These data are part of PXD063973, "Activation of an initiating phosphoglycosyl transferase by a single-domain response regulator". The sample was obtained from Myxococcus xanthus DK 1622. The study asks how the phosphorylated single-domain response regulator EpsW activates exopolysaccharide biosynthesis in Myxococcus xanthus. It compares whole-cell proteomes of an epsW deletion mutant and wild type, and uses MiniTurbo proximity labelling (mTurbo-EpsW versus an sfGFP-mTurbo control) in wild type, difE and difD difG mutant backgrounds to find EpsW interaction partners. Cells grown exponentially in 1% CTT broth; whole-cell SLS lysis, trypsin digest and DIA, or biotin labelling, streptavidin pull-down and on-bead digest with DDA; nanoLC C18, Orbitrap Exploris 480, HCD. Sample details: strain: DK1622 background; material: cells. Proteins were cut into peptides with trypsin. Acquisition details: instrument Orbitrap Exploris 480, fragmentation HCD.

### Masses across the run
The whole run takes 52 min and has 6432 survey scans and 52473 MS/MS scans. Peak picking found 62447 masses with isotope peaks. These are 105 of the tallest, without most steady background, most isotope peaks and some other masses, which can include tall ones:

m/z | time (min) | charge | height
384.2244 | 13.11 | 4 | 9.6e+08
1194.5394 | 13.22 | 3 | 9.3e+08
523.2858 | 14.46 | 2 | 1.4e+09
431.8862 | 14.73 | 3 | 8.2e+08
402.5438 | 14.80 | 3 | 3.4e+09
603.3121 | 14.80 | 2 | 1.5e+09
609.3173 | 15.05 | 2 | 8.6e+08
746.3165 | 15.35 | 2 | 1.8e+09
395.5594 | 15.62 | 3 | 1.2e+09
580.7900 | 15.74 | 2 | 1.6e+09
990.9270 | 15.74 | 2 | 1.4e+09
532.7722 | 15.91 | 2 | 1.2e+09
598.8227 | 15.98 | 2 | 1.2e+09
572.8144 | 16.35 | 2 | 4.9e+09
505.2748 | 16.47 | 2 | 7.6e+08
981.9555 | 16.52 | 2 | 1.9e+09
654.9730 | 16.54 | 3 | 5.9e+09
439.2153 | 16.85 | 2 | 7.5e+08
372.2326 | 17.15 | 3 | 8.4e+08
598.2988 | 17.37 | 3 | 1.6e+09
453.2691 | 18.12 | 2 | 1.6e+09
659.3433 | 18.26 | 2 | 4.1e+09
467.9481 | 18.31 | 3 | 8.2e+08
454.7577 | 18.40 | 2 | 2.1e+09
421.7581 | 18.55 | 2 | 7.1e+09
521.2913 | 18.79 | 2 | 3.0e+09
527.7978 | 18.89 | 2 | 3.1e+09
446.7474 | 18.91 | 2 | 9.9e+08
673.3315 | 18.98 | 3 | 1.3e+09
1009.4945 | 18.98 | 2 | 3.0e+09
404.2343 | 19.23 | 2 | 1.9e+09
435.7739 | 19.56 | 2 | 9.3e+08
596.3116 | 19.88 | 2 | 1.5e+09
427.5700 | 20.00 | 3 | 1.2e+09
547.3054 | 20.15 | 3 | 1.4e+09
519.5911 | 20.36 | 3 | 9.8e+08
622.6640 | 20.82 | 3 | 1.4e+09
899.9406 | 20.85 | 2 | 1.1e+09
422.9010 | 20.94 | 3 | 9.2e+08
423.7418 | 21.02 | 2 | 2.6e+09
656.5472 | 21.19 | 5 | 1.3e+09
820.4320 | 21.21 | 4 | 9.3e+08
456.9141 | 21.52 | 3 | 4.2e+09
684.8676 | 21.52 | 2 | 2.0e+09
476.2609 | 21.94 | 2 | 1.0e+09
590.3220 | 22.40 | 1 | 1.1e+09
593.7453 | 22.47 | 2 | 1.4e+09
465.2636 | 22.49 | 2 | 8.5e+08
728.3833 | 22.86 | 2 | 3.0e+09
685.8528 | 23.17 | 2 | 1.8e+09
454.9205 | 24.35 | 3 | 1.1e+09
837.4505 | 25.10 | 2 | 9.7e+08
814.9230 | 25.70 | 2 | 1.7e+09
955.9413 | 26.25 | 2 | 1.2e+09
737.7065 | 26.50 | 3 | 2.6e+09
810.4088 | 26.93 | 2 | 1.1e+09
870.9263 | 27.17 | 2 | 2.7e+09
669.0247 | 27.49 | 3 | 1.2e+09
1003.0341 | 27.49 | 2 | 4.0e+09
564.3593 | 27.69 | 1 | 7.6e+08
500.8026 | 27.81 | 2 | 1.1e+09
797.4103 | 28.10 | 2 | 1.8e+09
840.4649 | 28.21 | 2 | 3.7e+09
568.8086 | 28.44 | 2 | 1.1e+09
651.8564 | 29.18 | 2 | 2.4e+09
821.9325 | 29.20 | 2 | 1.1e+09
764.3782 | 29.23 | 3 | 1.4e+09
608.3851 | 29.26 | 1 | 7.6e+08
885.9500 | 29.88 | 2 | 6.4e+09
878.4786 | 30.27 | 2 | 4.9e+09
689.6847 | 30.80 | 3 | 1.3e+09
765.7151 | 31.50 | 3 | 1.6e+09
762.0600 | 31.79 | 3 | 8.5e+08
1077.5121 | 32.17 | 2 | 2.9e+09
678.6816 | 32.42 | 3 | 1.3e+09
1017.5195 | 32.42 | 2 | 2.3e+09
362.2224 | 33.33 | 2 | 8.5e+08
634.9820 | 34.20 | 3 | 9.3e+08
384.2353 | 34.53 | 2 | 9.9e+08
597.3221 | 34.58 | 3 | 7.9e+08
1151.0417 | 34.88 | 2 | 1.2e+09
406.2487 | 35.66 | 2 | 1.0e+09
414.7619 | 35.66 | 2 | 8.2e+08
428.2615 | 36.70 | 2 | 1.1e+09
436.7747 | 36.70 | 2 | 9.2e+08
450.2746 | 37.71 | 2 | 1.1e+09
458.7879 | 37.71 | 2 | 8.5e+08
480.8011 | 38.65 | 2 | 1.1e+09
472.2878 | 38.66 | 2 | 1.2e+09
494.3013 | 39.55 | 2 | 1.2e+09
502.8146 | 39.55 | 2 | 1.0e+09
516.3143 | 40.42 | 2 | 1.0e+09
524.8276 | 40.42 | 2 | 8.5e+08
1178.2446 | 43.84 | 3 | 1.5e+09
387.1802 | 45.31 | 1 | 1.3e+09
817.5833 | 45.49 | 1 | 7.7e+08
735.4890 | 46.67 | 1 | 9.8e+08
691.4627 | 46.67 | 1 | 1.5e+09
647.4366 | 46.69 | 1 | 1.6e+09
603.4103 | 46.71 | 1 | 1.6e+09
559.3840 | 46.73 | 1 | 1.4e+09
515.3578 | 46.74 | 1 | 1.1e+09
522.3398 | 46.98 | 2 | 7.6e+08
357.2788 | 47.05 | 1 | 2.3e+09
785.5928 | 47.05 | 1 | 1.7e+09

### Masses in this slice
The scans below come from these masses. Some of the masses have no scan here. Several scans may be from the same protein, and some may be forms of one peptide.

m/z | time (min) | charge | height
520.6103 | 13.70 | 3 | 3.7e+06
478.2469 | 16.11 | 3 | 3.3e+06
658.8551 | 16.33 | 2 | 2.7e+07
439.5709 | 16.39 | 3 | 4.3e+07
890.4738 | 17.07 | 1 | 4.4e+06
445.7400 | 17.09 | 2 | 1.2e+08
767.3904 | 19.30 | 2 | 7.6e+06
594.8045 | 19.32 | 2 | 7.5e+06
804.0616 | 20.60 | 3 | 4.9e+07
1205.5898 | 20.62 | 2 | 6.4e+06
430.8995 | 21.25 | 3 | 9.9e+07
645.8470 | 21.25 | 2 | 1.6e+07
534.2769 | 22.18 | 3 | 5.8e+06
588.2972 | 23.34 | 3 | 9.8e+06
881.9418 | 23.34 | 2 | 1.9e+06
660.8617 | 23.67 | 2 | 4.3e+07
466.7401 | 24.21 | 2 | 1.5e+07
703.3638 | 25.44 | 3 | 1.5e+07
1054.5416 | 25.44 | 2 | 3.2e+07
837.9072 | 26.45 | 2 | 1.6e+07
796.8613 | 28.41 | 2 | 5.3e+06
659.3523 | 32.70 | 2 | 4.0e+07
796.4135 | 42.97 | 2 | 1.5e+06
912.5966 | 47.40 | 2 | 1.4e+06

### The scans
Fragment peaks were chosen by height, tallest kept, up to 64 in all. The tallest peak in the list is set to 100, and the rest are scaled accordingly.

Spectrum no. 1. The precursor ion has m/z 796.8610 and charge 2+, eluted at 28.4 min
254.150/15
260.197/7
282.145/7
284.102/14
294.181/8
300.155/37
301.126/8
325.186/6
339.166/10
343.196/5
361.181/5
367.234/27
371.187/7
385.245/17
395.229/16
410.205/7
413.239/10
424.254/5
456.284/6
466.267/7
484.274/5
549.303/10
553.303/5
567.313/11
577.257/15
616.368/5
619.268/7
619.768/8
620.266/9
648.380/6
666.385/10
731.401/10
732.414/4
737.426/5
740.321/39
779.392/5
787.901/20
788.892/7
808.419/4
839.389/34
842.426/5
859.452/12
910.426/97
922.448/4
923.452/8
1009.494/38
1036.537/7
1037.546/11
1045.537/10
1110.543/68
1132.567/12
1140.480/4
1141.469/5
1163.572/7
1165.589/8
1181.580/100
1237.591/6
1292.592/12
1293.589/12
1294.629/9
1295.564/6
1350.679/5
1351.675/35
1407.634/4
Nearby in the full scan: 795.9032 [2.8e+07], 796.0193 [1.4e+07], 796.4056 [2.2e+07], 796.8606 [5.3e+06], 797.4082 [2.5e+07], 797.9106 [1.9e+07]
Interpretation: WNC(cam)SWQDDLQLK (good, 90%)
Marked peaks:
y2	260.197
b2-NH3	284.102
b2	301.126
y5	616.368
y6	731.401
y7-NH3	842.426
y7	859.452
y8	1045.537
y9	1132.567
y10	1292.592
y10 iso1	1293.589
Likely co-fragmented peptide: ELGIATVAVYSEADR, charge 2, m/z 797.41; its peaks: b3 300.155, y3 361.181, b4 413.239, b5 484.274, y5 577.257, y6 740.321, y7 839.389, y8 910.426, y9 1009.494, y10 1110.543, y11 1181.580

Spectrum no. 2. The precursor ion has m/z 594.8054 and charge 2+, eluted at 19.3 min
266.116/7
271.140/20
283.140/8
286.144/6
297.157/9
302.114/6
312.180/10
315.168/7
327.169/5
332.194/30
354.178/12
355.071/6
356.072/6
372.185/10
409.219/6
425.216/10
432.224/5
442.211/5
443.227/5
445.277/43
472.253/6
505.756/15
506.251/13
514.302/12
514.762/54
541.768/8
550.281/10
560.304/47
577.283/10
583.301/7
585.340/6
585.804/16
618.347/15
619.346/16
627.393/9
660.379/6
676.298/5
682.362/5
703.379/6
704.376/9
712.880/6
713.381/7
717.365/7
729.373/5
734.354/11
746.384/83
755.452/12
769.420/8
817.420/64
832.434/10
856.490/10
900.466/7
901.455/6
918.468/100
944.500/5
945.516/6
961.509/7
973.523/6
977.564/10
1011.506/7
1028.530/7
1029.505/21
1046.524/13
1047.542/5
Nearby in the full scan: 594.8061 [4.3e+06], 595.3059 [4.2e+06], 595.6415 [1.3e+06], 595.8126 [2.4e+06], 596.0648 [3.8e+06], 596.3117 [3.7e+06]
Interpretation: AAQTAWDLGQK (firm, 99%)
Marked peaks:
b3	271.140
internal-WD	302.114
y3-NH3	315.168
y3	332.194
b4-H2O	354.178
b4	372.185
b5-H2O	425.216
b5	443.227
y4	445.277
y9-H2O^2	514.762
y10-H2O^2	550.281
y5	560.304
p-H2O^2	585.804
y6	746.384
y7	817.420
y8-H2O	900.466
y8	918.468
y9-NH3	1029.505
y9	1046.524

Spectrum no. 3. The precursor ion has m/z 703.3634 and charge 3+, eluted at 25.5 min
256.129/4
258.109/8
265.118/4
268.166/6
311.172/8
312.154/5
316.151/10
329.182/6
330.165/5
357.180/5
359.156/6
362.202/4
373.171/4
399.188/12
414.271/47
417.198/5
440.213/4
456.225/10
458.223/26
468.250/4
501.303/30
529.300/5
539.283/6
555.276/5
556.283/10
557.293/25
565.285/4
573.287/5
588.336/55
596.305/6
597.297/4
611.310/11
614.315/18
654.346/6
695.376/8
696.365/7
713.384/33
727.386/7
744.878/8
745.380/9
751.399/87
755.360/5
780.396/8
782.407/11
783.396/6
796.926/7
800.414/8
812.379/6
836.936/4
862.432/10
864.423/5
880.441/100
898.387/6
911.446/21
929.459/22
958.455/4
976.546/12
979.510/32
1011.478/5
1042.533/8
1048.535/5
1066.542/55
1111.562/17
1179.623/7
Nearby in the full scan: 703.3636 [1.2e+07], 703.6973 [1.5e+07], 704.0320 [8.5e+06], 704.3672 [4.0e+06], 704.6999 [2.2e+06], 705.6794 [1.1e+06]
Interpretation: VTQEVGVSEISVEYSSPAVK (firm, 99%)
Marked peaks:
internal-SPA	256.129
internal-QE	258.109
internal-PAV	268.166
b3-H2O	311.172
b3-NH3	312.154
internal-VSE	316.151
b3	329.182
internal-SEI	330.165
internal-QEV	357.180
internal-TQE	359.156
internal-GVSE	373.171
y4	414.271
internal-SEIS	417.198
b4-H2O	440.213
b4	458.223
y5	501.303
a5	529.300
b5-H2O	539.283
b5	557.293
y6	588.336
b6-H2O	596.305
b6	614.315
b7-H2O	695.376
b7	713.384
y7	751.399
b8-H2O	782.407
b8-NH3	783.396
b8	800.414
y8-H2O	862.432
y8	880.441
b9-H2O	911.446
b9	929.459
y9	979.510
b10	1042.533
y10-H2O	1048.535
y10	1066.542
b11-H2O	1111.562
y11	1179.623

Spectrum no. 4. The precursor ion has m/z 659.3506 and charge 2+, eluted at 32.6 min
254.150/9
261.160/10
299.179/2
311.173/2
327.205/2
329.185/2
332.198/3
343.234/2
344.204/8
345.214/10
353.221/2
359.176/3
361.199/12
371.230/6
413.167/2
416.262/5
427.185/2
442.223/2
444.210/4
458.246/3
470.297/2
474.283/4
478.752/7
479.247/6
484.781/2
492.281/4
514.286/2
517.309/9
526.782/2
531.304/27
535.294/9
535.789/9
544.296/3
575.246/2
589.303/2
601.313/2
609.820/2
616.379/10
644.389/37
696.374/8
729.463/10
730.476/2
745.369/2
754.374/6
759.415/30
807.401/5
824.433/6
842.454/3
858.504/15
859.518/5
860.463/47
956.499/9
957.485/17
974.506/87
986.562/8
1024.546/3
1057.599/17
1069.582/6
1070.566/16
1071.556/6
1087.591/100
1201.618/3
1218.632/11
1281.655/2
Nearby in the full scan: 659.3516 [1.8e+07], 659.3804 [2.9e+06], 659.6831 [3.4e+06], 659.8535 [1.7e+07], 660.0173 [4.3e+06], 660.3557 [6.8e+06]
Interpretation: VMLNTDLGLWR (firm, 99%)
Marked peaks:
internal-LNT-H2O	311.173
internal-LNT	329.185
b3	344.204
internal-MLN	359.176
y2	361.199
internal-LNTD	444.210
b4	458.246
y3	474.283
y8-H2O^2	478.752
y8-NH3^2	479.247
y4	531.304
y9-H2O^2	535.294
y9-NH3^2	535.789
y9^2	544.296
y10^2	609.820
y5	644.389
y6	759.415
y7-H2O	842.454
y7	860.463
y8-H2O	956.499
y8-NH3	957.485
y8	974.506
y9-H2O	1069.582
y9-NH3	1070.566
y9	1087.591
y10	1218.632
Likely co-fragmented peptide: LFAQELVTGLAR, charge 2, m/z 659.38; its peaks: b2 261.160, b3 332.198, y4 416.262, y5 517.309, b5 589.303, y6 616.379, y7 729.463, y8 858.504, y9 986.562, y10 1057.599

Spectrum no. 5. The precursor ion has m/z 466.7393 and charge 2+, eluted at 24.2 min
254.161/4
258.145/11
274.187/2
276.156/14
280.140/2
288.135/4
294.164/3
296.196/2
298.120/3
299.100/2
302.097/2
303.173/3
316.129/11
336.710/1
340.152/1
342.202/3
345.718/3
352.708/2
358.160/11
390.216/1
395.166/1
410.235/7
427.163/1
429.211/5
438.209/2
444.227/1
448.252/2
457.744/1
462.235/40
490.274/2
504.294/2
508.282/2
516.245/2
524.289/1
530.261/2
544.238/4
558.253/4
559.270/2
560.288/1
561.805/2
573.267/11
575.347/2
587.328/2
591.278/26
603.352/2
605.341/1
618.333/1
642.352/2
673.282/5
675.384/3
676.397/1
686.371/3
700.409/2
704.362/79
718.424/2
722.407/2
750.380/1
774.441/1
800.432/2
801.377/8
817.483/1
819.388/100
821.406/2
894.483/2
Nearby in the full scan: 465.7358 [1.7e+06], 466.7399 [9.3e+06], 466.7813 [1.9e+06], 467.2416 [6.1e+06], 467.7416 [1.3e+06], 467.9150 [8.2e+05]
Interpretation: LDLEWEK (firm, 99%)
Marked peaks:
y2-H2O	258.145
y2	276.156
internal-EW-CO	288.135
internal-EW-H2O	298.120
internal-EW	316.129
internal-DLE-H2O	340.152
b3	342.202
internal-DLE	358.160
internal-LEW	429.211
y3-H2O	444.227
y3	462.235
internal-DLEW	544.238
internal-LEWE	558.253
y4-H2O	573.267
y4	591.278
y5	704.362
y6-H2O	801.377
y6	819.388

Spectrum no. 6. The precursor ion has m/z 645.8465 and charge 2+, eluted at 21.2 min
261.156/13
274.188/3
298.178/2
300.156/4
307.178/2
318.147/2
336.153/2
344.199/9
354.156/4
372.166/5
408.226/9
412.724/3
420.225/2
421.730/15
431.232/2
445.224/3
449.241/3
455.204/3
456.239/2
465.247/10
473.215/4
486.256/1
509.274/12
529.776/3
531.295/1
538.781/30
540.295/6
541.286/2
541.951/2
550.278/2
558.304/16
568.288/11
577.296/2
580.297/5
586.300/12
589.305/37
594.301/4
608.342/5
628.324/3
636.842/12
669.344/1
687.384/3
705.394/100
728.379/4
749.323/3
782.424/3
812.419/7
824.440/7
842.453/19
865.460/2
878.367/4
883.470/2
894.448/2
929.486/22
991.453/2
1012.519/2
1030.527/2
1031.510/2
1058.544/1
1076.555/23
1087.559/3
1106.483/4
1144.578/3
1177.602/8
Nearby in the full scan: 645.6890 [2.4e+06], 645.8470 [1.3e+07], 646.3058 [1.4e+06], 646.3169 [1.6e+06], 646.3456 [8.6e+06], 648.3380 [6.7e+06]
Interpretation: ITFSHPVTFGGK (firm, 99%)
Marked peaks:
y3	261.156
internal-PVT	298.178
b3-H2O	344.199
internal-FSH-H2O	354.156
internal-FSH	372.166
y4	408.226
y8-H2O^2	412.724
y8^2	421.730
b4-H2O	431.232
b4	449.241
y9-H2O^2	456.239
y9^2	465.247
internal-TFSH	473.215
y5	509.274
y10-H2O^2	529.776
y10^2	538.781
a5	558.304
b5-H2O	568.288
y11-H2O^2	580.297
b5	586.300
y11^2	589.305
y6	608.342
p-H2O^2	636.842
y7-H2O	687.384
y7	705.394
b7	782.424
y8-H2O	824.440
y8	842.453
b8-H2O	865.460
b8	883.470
y9	929.486
b9-H2O	1012.519
y10-H2O	1058.544
y10	1076.555
b10	1087.559
b11	1144.578
y11	1177.602

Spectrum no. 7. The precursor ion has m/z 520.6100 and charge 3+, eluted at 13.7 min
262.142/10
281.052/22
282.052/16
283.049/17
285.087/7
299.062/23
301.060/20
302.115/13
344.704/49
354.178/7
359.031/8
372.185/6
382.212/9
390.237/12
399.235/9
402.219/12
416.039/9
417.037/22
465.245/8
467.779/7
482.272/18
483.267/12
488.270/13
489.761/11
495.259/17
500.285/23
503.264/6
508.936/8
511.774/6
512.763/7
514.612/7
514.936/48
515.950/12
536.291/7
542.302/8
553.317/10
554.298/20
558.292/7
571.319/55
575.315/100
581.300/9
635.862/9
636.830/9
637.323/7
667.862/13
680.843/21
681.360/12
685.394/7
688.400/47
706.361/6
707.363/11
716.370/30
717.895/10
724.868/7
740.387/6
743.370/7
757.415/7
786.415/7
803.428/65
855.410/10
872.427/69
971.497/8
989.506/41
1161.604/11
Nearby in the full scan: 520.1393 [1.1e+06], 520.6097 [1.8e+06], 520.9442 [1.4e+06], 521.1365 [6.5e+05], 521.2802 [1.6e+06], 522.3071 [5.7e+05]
Interpretation: KAAQTAWDLGQKDK (firm, 99%)
Marked peaks:
y2	262.142
internal-WD	302.115
y6^2	344.704
b4-NH3	382.212
y3	390.237
b4	399.235
y7^2	402.219
b5-H2O	482.272
y8^2	495.259
b5	500.285
b10-H2O^2	512.763
p-H2O^3	514.612
p-NH3^3	514.936
b6-H2O	553.317
b6-NH3	554.298
y5-NH3	558.292
b6	571.319
y5	575.315
y10^2	581.300
y12^2	680.843
y6	688.400
b13^2	707.363
y13^2	716.370
y7	803.428
b8-NH3	855.410
b8	872.427
y8-H2O	971.497
y8	989.506
y10	1161.604

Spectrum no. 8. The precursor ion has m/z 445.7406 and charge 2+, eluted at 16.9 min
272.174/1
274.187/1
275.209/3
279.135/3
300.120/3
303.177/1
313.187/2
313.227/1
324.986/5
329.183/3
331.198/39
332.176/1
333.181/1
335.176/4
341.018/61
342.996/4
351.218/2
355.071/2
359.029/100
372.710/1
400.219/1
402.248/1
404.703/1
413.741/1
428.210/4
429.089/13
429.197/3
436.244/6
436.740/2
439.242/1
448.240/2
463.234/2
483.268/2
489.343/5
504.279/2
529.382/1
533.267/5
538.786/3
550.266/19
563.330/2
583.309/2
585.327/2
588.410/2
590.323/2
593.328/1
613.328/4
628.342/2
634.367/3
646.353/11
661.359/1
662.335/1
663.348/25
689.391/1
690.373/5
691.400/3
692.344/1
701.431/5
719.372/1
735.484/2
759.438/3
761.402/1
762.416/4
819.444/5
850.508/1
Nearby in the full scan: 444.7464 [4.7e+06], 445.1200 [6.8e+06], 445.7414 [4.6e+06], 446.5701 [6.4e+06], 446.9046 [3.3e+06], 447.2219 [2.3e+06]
Interpretation: AGVLSQMGK (good, 90%)
Marked peaks:
y6^2	332.176
y3	335.176
y7-H2O^2	372.710
p-H2O^2	436.740
y4	463.234
y5	550.266
y6	663.348
y7	762.416
y8	819.444

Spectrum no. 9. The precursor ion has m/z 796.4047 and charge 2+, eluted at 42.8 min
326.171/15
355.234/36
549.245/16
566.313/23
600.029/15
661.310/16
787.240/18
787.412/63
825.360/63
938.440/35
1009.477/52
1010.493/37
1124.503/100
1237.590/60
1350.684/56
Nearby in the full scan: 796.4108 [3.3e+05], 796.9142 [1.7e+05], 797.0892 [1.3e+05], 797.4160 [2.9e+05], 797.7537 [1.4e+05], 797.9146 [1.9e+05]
Interpretation: QLLLDALFEEMNR (good, 90%)
Marked peaks:
b3	355.234
y4	549.245
b5-NH3	566.313
p-H2O^2	787.412
y6	825.360
y7	938.440
y8	1009.477
y9	1124.503
y10	1237.590
y11	1350.684

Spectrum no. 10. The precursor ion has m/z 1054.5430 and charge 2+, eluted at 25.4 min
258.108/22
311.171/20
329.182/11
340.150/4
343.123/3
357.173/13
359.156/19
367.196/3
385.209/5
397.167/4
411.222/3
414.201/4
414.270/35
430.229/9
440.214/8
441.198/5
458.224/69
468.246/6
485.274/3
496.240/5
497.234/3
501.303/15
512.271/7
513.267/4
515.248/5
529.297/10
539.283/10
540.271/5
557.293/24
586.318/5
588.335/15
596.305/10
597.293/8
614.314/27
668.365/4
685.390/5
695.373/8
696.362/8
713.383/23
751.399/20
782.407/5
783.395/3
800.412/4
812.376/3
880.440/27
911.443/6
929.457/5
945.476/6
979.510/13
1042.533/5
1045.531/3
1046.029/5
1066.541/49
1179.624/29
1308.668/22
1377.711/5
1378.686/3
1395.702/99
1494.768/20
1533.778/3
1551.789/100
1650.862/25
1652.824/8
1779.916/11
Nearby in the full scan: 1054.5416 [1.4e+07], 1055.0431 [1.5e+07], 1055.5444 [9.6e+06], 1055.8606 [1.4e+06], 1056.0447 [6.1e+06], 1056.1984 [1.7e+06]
Same neutral mass as scan 3, in a different charge state and at about the same time. The peaks in common include scan 3's y4, y5, y6, y7, y8, y9, y10 and y11.
Interpretation: VTQEVGVSEISVEYSSPAVK (firm, 99%)
Marked peaks:
internal-QE	258.108
b3-H2O	311.171
b3	329.182
internal-TQE	359.156
internal-EVGV	385.209
internal-QEVG	414.201
y4	414.270
a4	430.229
b4-H2O	440.214
b4-NH3	441.198
b4	458.224
y5	501.303
a5	529.297
b5-H2O	539.283
b5-NH3	540.271
b5	557.293
a6	586.318
y6	588.335
b6-H2O	596.305
b6-NH3	597.293
b6	614.314
a7	685.390
b7-H2O	695.373
b7-NH3	696.362
b7	713.383
y7	751.399
b8-H2O	782.407
b8-NH3	783.395
b8	800.412
y8	880.440
b9-H2O	911.443
b9	929.457
y18-H2O^2	945.476
y9	979.510
b10	1042.533
p-H2O^2	1045.531
p-NH3^2	1046.029
y10	1066.541
y11	1179.624
y12	1308.668
y13	1395.702
y14	1494.768
y15-H2O	1533.778
y15	1551.789
y16	1650.862
y17	1779.916

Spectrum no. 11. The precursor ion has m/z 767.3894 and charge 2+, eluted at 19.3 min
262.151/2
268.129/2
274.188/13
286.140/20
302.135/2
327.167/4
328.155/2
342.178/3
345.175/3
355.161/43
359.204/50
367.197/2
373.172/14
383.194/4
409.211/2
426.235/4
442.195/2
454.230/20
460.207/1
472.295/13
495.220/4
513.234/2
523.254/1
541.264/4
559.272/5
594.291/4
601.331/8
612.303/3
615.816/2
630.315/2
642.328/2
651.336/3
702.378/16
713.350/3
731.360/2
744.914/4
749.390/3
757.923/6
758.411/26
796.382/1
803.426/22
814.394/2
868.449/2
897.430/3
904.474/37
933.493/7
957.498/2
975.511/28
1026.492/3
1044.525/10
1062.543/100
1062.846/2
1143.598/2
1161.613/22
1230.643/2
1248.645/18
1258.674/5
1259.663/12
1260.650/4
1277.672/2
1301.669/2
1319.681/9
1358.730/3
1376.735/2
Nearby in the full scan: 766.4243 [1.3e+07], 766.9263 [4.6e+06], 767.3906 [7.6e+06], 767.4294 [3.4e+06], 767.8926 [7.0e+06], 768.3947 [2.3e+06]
Interpretation: DVASVSATTTEIPSR (firm, 99%)
Marked peaks:
y2	262.151
b3-H2O	268.129
b3	286.140
y3-NH3	342.178
a4	345.175
b4-H2O	355.161
y3	359.204
b4	373.172
b5-H2O	454.230
b6-H2O	541.264
b6	559.272
y5	601.331
b7-H2O	612.303
y12-H2O^2	615.816
b7	630.315
y13-H2O^2	651.336
y6	702.378
b8-H2O	713.350
b8	731.360
y7	803.426
b9-H2O	814.394
y8	904.474
y9-H2O	957.498
y9	975.511
y10-H2O	1044.525
y10	1062.543
y11-H2O	1143.598
y11	1161.613
y12-H2O	1230.643
y12	1248.645
y13-H2O	1301.669
y13	1319.681

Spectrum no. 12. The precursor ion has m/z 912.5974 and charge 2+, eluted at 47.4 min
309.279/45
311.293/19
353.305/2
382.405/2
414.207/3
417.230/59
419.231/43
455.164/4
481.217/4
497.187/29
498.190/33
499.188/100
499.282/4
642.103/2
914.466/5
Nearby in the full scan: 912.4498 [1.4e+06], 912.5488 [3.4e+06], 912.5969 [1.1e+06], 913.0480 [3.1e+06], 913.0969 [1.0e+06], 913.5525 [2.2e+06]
Interpretation: none found

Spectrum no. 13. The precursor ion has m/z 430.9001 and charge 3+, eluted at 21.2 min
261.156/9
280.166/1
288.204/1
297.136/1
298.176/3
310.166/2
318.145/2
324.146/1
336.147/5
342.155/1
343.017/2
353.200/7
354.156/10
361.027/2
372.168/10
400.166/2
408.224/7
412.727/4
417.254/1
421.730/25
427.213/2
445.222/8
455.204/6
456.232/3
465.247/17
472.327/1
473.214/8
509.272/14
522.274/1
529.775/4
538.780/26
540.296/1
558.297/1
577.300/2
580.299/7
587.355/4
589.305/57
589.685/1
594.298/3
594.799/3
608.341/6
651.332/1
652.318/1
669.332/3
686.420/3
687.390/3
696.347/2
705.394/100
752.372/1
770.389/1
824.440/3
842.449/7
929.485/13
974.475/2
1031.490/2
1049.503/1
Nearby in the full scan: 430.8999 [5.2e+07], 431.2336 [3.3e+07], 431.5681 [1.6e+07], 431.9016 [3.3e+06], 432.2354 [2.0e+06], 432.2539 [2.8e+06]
Same neutral mass as scan 6, in a different charge state and at about the same time. The peaks in common include scan 6's y6, y7, y8, y8^2, y9, y9^2, y10^2 and y11^2.
Interpretation: ITFSHPVTFGGK (firm, 99%)
Marked peaks:
y3	261.156
internal-PVT-H2O	280.166
internal-PVT	298.176
y7^2	353.200
internal-FSH-H2O	354.156
internal-FSH	372.168
y4	408.224
y8-H2O^2	412.727
y8^2	421.730
y9^2	465.247
internal-TFSH	473.214
y5	509.272
y10-H2O^2	529.775
y10^2	538.780
y11-H2O^2	580.299
y11^2	589.305
y6	608.341
y7-H2O	687.390
y7	705.394
y8-H2O	824.440
y8	842.449
y9	929.485

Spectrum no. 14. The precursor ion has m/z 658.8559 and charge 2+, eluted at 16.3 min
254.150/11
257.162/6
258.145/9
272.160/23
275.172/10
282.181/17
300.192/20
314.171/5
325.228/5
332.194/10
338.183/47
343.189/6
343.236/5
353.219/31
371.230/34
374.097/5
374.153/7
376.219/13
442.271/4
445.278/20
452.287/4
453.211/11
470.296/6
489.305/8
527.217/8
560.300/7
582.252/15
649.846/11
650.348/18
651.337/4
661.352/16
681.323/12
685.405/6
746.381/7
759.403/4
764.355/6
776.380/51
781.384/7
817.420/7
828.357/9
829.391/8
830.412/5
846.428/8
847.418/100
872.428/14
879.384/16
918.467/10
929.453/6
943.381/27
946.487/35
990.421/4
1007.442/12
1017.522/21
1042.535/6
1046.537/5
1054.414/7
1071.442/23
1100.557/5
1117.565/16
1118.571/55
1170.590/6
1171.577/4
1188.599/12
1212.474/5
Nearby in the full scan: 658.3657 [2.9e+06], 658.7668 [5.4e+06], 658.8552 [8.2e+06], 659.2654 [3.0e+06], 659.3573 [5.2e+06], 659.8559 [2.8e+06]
Compared with scan 2, the neutral mass is about 128.10 Da heavier. The peaks in common include scan 2's y3, y4, y5, y6, y7, y8 and y9.
Interpretation: KAAQTAWDLGQK (good, 90%)
Marked peaks:
b3-NH3	254.150
y2-H2O	257.162
y2-NH3	258.145
y2	275.172
y3	332.194
y4	445.278
y5	560.300
p-H2O^2	649.846
y6	746.381
y7	817.420
b8	872.428
y8	918.467
b10	1042.535
y9	1046.537
y10	1117.565
b11	1170.590
y11-NH3	1171.577
y11	1188.599
Likely co-fragmented peptide: NMQDM(ox)VEDYR, charge 2, m/z 658.77; its peaks: y2 338.183, b3 374.153, y3 453.211, y4 582.252, y5 681.323, y6 828.357, y7 943.381, y8 1071.442

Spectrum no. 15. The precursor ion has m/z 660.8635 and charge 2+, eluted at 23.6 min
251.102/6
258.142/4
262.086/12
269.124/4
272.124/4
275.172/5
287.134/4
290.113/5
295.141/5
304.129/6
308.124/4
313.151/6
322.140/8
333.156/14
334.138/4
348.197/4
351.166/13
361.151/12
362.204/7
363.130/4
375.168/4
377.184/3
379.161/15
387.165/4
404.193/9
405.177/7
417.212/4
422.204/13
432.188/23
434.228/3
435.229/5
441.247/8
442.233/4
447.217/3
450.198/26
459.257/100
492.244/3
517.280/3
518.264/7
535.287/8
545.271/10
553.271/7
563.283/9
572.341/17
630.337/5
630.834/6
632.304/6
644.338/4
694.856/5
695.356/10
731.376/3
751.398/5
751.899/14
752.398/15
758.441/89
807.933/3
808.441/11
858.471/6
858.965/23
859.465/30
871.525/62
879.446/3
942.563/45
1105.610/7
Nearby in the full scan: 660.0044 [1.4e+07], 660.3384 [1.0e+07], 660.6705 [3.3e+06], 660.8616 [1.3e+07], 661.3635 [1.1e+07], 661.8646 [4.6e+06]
Interpretation: AGSYAIVSLPSQK (firm, 99%)
Marked peaks:
internal-SY	251.102
y2-NH3	258.142
y2	275.172
internal-GSY-H2O	290.113
internal-PSQ-H2O	295.141
internal-SYA-H2O	304.129
internal-GSY	308.124
internal-PSQ	313.151
internal-SYA	322.140
a4	351.166
b4-H2O	361.151
y3	362.204
b4	379.161
a5	422.204
b5-H2O	432.188
y4-H2O	441.247
y4-NH3	442.233
b5	450.198
y4	459.257
a6	535.287
b6-H2O	545.271
b6	563.283
y5	572.341
b7-H2O	644.338
b8-H2O	731.376
y7	758.441
y8	871.525
y9	942.563

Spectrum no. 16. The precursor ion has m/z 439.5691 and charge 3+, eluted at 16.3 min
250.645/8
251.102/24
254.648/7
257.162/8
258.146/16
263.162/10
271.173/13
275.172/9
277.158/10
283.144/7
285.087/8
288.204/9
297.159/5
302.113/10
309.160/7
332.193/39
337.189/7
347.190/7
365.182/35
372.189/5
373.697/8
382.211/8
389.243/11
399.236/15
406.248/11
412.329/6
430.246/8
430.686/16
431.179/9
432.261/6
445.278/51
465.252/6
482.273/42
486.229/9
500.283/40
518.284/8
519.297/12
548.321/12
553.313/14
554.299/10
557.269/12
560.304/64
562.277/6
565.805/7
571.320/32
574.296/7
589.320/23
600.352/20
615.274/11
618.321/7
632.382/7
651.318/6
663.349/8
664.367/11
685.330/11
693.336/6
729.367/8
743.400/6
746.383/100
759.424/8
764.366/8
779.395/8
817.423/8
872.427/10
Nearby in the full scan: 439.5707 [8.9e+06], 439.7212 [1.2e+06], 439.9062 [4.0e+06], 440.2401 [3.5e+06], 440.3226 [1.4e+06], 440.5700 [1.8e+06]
Same neutral mass as scan 14, at another charge and at about the same time. Shared peaks include scan 14's b8, y2, y3, y4, y5, y6 and y7.
Interpretation: KAAQTAWDLGQK (firm, 99%)
Marked peaks:
b5^2	250.645
y2-H2O	257.162
y2-NH3	258.146
y2	275.172
b6-H2O^2	277.158
internal-WD	302.113
y3	332.193
y6-NH3^2	365.182
internal-AAQT	372.189
y6^2	373.697
b4-NH3	382.211
b4	399.236
y4	445.278
b5-H2O	482.273
b5	500.283
b6-H2O	553.313
b6-NH3	554.299
y5	560.304
b6	571.320
y6	746.383
y7	817.423
b8	872.427

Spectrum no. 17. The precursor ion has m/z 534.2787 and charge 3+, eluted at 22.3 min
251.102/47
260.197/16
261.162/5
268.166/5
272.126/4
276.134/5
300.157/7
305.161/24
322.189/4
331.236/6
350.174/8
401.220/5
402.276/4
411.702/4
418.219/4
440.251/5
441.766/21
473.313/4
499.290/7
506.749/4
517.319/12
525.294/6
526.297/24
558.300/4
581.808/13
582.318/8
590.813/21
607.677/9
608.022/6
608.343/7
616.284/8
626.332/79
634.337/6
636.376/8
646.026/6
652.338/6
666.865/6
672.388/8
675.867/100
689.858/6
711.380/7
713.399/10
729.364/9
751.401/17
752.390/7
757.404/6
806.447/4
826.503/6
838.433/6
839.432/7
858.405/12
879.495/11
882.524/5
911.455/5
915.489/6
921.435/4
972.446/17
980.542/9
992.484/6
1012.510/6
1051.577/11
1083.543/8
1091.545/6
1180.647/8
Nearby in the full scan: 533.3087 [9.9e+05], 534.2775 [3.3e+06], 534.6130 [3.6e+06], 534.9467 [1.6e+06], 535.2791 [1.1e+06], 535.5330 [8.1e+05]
Interpretation: SYVAEATKDYAAALK (firm, 99%)
Marked peaks:
b2	251.102
y2	260.197
internal-AEA	272.126
internal-VAE	300.157
y3	331.236
b3	350.174
y4	402.276
y8^2	440.251
y5	473.313
y10^2	526.297
y11-H2O^2	581.808
y11^2	590.813
y12^2	626.332
y6	636.376
y13-H2O^2	666.865
y13^2	675.867
y7	751.401
y14^2	757.404
y8	879.495
y9	980.542
y10	1051.577

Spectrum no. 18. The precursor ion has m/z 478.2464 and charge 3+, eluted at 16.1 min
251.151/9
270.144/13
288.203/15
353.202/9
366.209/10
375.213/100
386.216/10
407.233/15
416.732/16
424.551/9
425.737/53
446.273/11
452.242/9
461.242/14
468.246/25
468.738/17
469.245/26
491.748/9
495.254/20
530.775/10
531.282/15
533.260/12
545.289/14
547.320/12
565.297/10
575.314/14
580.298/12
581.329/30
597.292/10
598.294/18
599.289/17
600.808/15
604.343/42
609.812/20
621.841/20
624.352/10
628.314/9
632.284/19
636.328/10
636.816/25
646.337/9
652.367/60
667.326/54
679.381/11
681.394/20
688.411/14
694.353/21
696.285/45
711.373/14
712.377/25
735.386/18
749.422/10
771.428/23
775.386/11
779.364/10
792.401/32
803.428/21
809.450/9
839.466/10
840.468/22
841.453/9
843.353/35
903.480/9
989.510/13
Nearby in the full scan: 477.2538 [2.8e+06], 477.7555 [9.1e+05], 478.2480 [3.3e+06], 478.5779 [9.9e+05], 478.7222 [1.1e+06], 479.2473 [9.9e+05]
Interpretation: AAQTAWDLGQKDK selected as M+1 (good, 85%)
Marked peaks:
y8^2	495.254
y9^2	530.775
y5	575.314
y11-H2O^2	636.328
y11-NH3^2	636.816
y6	688.411
y7	803.428
y8	989.510

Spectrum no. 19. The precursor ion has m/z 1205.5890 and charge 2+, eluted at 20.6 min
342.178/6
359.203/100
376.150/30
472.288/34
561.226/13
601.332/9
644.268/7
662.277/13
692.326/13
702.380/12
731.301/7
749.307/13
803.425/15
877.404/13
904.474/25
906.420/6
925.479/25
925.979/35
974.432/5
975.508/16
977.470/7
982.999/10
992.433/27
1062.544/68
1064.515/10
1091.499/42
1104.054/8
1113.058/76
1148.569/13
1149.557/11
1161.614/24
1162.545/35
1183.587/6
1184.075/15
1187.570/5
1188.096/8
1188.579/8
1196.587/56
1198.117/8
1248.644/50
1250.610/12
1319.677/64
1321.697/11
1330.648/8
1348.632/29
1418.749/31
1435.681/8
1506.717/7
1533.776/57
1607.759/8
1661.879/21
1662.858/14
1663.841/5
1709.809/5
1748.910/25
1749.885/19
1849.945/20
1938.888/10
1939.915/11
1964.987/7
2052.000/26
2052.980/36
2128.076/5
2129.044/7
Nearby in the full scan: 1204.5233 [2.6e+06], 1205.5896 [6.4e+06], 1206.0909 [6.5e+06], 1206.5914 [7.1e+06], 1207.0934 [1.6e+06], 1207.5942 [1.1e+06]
Compared with scan 11, this peptide measures about 876.40 Da heavier. Shared peaks include scan 11's y6, y7, y8, y9, y10, y11, y12 and y13. Shifted by that mass: scan 11's b3 to 1162.545 (b12 here), b6 to 1435.681 (b15 here), b7 to 1506.717 (b16 here), b8 to 1607.759 (b17 here).
Interpretation: GGAPYDTSKDVASVSATTTEIPSR (firm, 99%)
Marked peaks:
y3-NH3	342.178
y3	359.203
internal-PYD	376.150
y4	472.288
b6	561.226
y5	601.332
b7-H2O	644.268
b7	662.277
internal-PYDTSK	692.326
y6	702.380
b8-H2O	731.301
b8	749.307
y7	803.425
b9	877.404
y8	904.474
y18^2	925.479
y18^2 iso1	925.979
b10-H2O	974.432
y9	975.508
y19^2	982.999
b10	992.433
y10	1062.544
y20^2	1064.515
b11	1091.499
y21-H2O^2	1104.054
y21^2	1113.058
y22^2	1148.569
y11	1161.614
b12	1162.545
p-H2O^2	1196.587
y12	1248.644
y13	1319.677
b14-H2O	1330.648
b14	1348.632
y14	1418.749
b15	1435.681
b16	1506.717
y15	1533.776
b17	1607.759
y16	1661.879
y17	1748.910
y18	1849.945
b20	1938.888
y19	1964.987
b21	2052.000
y20	2128.076

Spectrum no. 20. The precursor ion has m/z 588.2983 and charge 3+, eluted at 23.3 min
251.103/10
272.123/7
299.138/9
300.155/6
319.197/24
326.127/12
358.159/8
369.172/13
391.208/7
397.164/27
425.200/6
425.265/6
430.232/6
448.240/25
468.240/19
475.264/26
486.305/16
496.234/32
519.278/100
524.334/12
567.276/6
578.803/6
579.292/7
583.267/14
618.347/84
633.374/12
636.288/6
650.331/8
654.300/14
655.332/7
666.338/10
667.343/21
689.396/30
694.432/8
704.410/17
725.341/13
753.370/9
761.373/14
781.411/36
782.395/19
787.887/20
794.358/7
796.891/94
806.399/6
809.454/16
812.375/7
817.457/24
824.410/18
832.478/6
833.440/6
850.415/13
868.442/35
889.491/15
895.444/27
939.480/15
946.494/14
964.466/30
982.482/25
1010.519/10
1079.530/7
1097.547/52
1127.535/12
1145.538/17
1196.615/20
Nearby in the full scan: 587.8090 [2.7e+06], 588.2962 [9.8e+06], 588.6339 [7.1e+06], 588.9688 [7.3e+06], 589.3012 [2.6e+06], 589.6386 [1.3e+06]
Interpretation: GIAGMHVSAASYVAEATK (firm, 99%)
Marked peaks:
internal-SY	251.103
internal-AEA	272.123
internal-VAE	300.155
y3	319.197
internal-GMH	326.127
y7^2	391.208
internal-AGMH	397.164
internal-GMHV	425.200
y4-H2O	430.232
y4	448.240
y5	519.278
b6	567.276
y6	618.347
b7	666.338
y13^2	667.343
b8	753.370
y15^2	761.373
y7	781.411
y16-H2O^2	787.887
y16^2	796.891
b9-H2O	806.399
b9	824.410
y8	868.442
b10	895.444
y9	939.480
b11-H2O	964.466
b11	982.482
y10	1010.519
y11-H2O	1079.530
y11	1097.547
b12-H2O	1127.535
b12	1145.538
y12	1196.615

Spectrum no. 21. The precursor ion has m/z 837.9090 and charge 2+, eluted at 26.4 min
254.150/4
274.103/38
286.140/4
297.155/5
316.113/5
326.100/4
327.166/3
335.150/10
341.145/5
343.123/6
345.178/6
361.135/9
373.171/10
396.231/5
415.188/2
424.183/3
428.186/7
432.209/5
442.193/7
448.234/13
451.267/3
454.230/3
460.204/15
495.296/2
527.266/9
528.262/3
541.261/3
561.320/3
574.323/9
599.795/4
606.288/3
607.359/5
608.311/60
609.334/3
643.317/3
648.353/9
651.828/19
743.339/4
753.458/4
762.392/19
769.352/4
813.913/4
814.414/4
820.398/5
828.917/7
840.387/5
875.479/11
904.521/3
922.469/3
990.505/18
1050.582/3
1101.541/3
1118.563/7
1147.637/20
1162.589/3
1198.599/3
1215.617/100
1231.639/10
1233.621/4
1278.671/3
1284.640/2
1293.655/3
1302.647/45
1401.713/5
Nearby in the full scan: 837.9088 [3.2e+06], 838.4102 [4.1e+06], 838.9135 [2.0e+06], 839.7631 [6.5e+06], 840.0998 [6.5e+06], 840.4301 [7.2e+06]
Interpretation: SGEVSPQDINSIIC(cam)R (fair, 80%); alternatively SGEVSPQDINSLIC(cam)R (speculative, 15%)
These differ only by I and L, which have the same mass.
Marked peaks for the first candidate:
b3	274.103
internal-GEV	286.140
y2	335.150
internal-PQD	341.145
a4	345.178
b4	373.171
a5	432.209
b5-H2O	442.193
y3	448.234
internal-PQDI	454.230
b5	460.204
y4	561.320
y10-NH3^2	599.795
y10^2	608.311
y11-NH3^2	643.317
y5	648.353
y11^2	651.828
y6	762.392
y7	875.479
y8	990.505
y9-NH3	1101.541
y9	1118.563
y10-NH3	1198.599
y10	1215.617
y11-H2O	1284.640
y11	1302.647
y12	1401.713
Likely co-fragmented peptide: VPAQMPPEAPPELVAK, charge 2, m/z 837.45; its peaks: b5 527.266, y10 1050.582, y11 1147.637, y12 1278.671

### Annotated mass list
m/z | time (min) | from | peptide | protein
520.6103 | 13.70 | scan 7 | KAAQTAWDLGQKDK | DUF2911 domain-containing protein (Q1CZ46)
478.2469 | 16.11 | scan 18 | AAQTAWDLGQKDK selected as M+1 | DUF2911 domain-containing protein (Q1CZ46)
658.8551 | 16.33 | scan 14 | KAAQTAWDLGQK | DUF2911 domain-containing protein (Q1CZ46)
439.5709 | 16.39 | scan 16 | KAAQTAWDLGQK | DUF2911 domain-containing protein (Q1CZ46)
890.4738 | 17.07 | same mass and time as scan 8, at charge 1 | AGVLSQMGK | DUF2911 domain-containing protein (Q1CZ46)
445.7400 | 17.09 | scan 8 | AGVLSQMGK | DUF2911 domain-containing protein (Q1CZ46)
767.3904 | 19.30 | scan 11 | DVASVSATTTEIPSR | DUF2911 domain-containing protein (Q1CZ46)
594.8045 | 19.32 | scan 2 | AAQTAWDLGQK | DUF2911 domain-containing protein (Q1CZ46)
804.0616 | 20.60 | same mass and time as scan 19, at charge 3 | GGAPYDTSKDVASVSATTTEIPSR | DUF2911 domain-containing protein (Q1CZ46)
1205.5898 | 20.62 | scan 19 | GGAPYDTSKDVASVSATTTEIPSR | DUF2911 domain-containing protein (Q1CZ46)
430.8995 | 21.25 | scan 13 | ITFSHPVTFGGK | DUF2911 domain-containing protein (Q1CZ46)
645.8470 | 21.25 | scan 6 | ITFSHPVTFGGK | DUF2911 domain-containing protein (Q1CZ46)
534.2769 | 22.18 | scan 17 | SYVAEATKDYAAALK | DUF2911 domain-containing protein (Q1CZ46)
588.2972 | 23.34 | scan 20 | GIAGMHVSAASYVAEATK | DUF2911 domain-containing protein (Q1CZ46)
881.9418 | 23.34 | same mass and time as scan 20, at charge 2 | GIAGMHVSAASYVAEATK | DUF2911 domain-containing protein (Q1CZ46)
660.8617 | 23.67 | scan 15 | AGSYAIVSLPSQK | DUF2911 domain-containing protein (Q1CZ46)
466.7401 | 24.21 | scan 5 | LDLEWEK | DUF2911 domain-containing protein (Q1CZ46)
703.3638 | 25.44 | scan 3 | VTQEVGVSEISVEYSSPAVK | DUF2911 domain-containing protein (Q1CZ46)
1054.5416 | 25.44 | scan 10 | VTQEVGVSEISVEYSSPAVK | DUF2911 domain-containing protein (Q1CZ46)
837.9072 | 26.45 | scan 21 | SGEVSPQDINSIIC(cam)R (I or L uncertain) | Transcriptional regulator, TetR family (Q1DG50)
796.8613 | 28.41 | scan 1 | WNC(cam)SWQDDLQLK | Transcriptional regulator, TetR family (Q1DG50)
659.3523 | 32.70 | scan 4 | VMLNTDLGLWR | DUF2911 domain-containing protein (Q1CZ46)
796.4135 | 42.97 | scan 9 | QLLLDALFEEMNR | Transcriptional regulator, TetR family (Q1DG50)
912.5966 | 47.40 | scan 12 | no label | -

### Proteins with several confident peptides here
- Scans 1, 9 and 21: 3 peptides of Transcriptional regulator, TetR family (MXAN_0090, Q1DG50). These scans cover residues 62-74 and 132-158 of its 193 residues.
- Scans 2, 3, 4, 5, 6, 7, 8, 10, 11, 13, 14, 15, 16, 17, 18, 19 and 20: 14 peptides of DUF2911 domain-containing protein (MXAN_6196, Q1CZ46). These scans cover residues 39-58, 83-94, 98-110, 114-148, 165-171, 196-220, 239-247 and 253-266 of its 285 residues.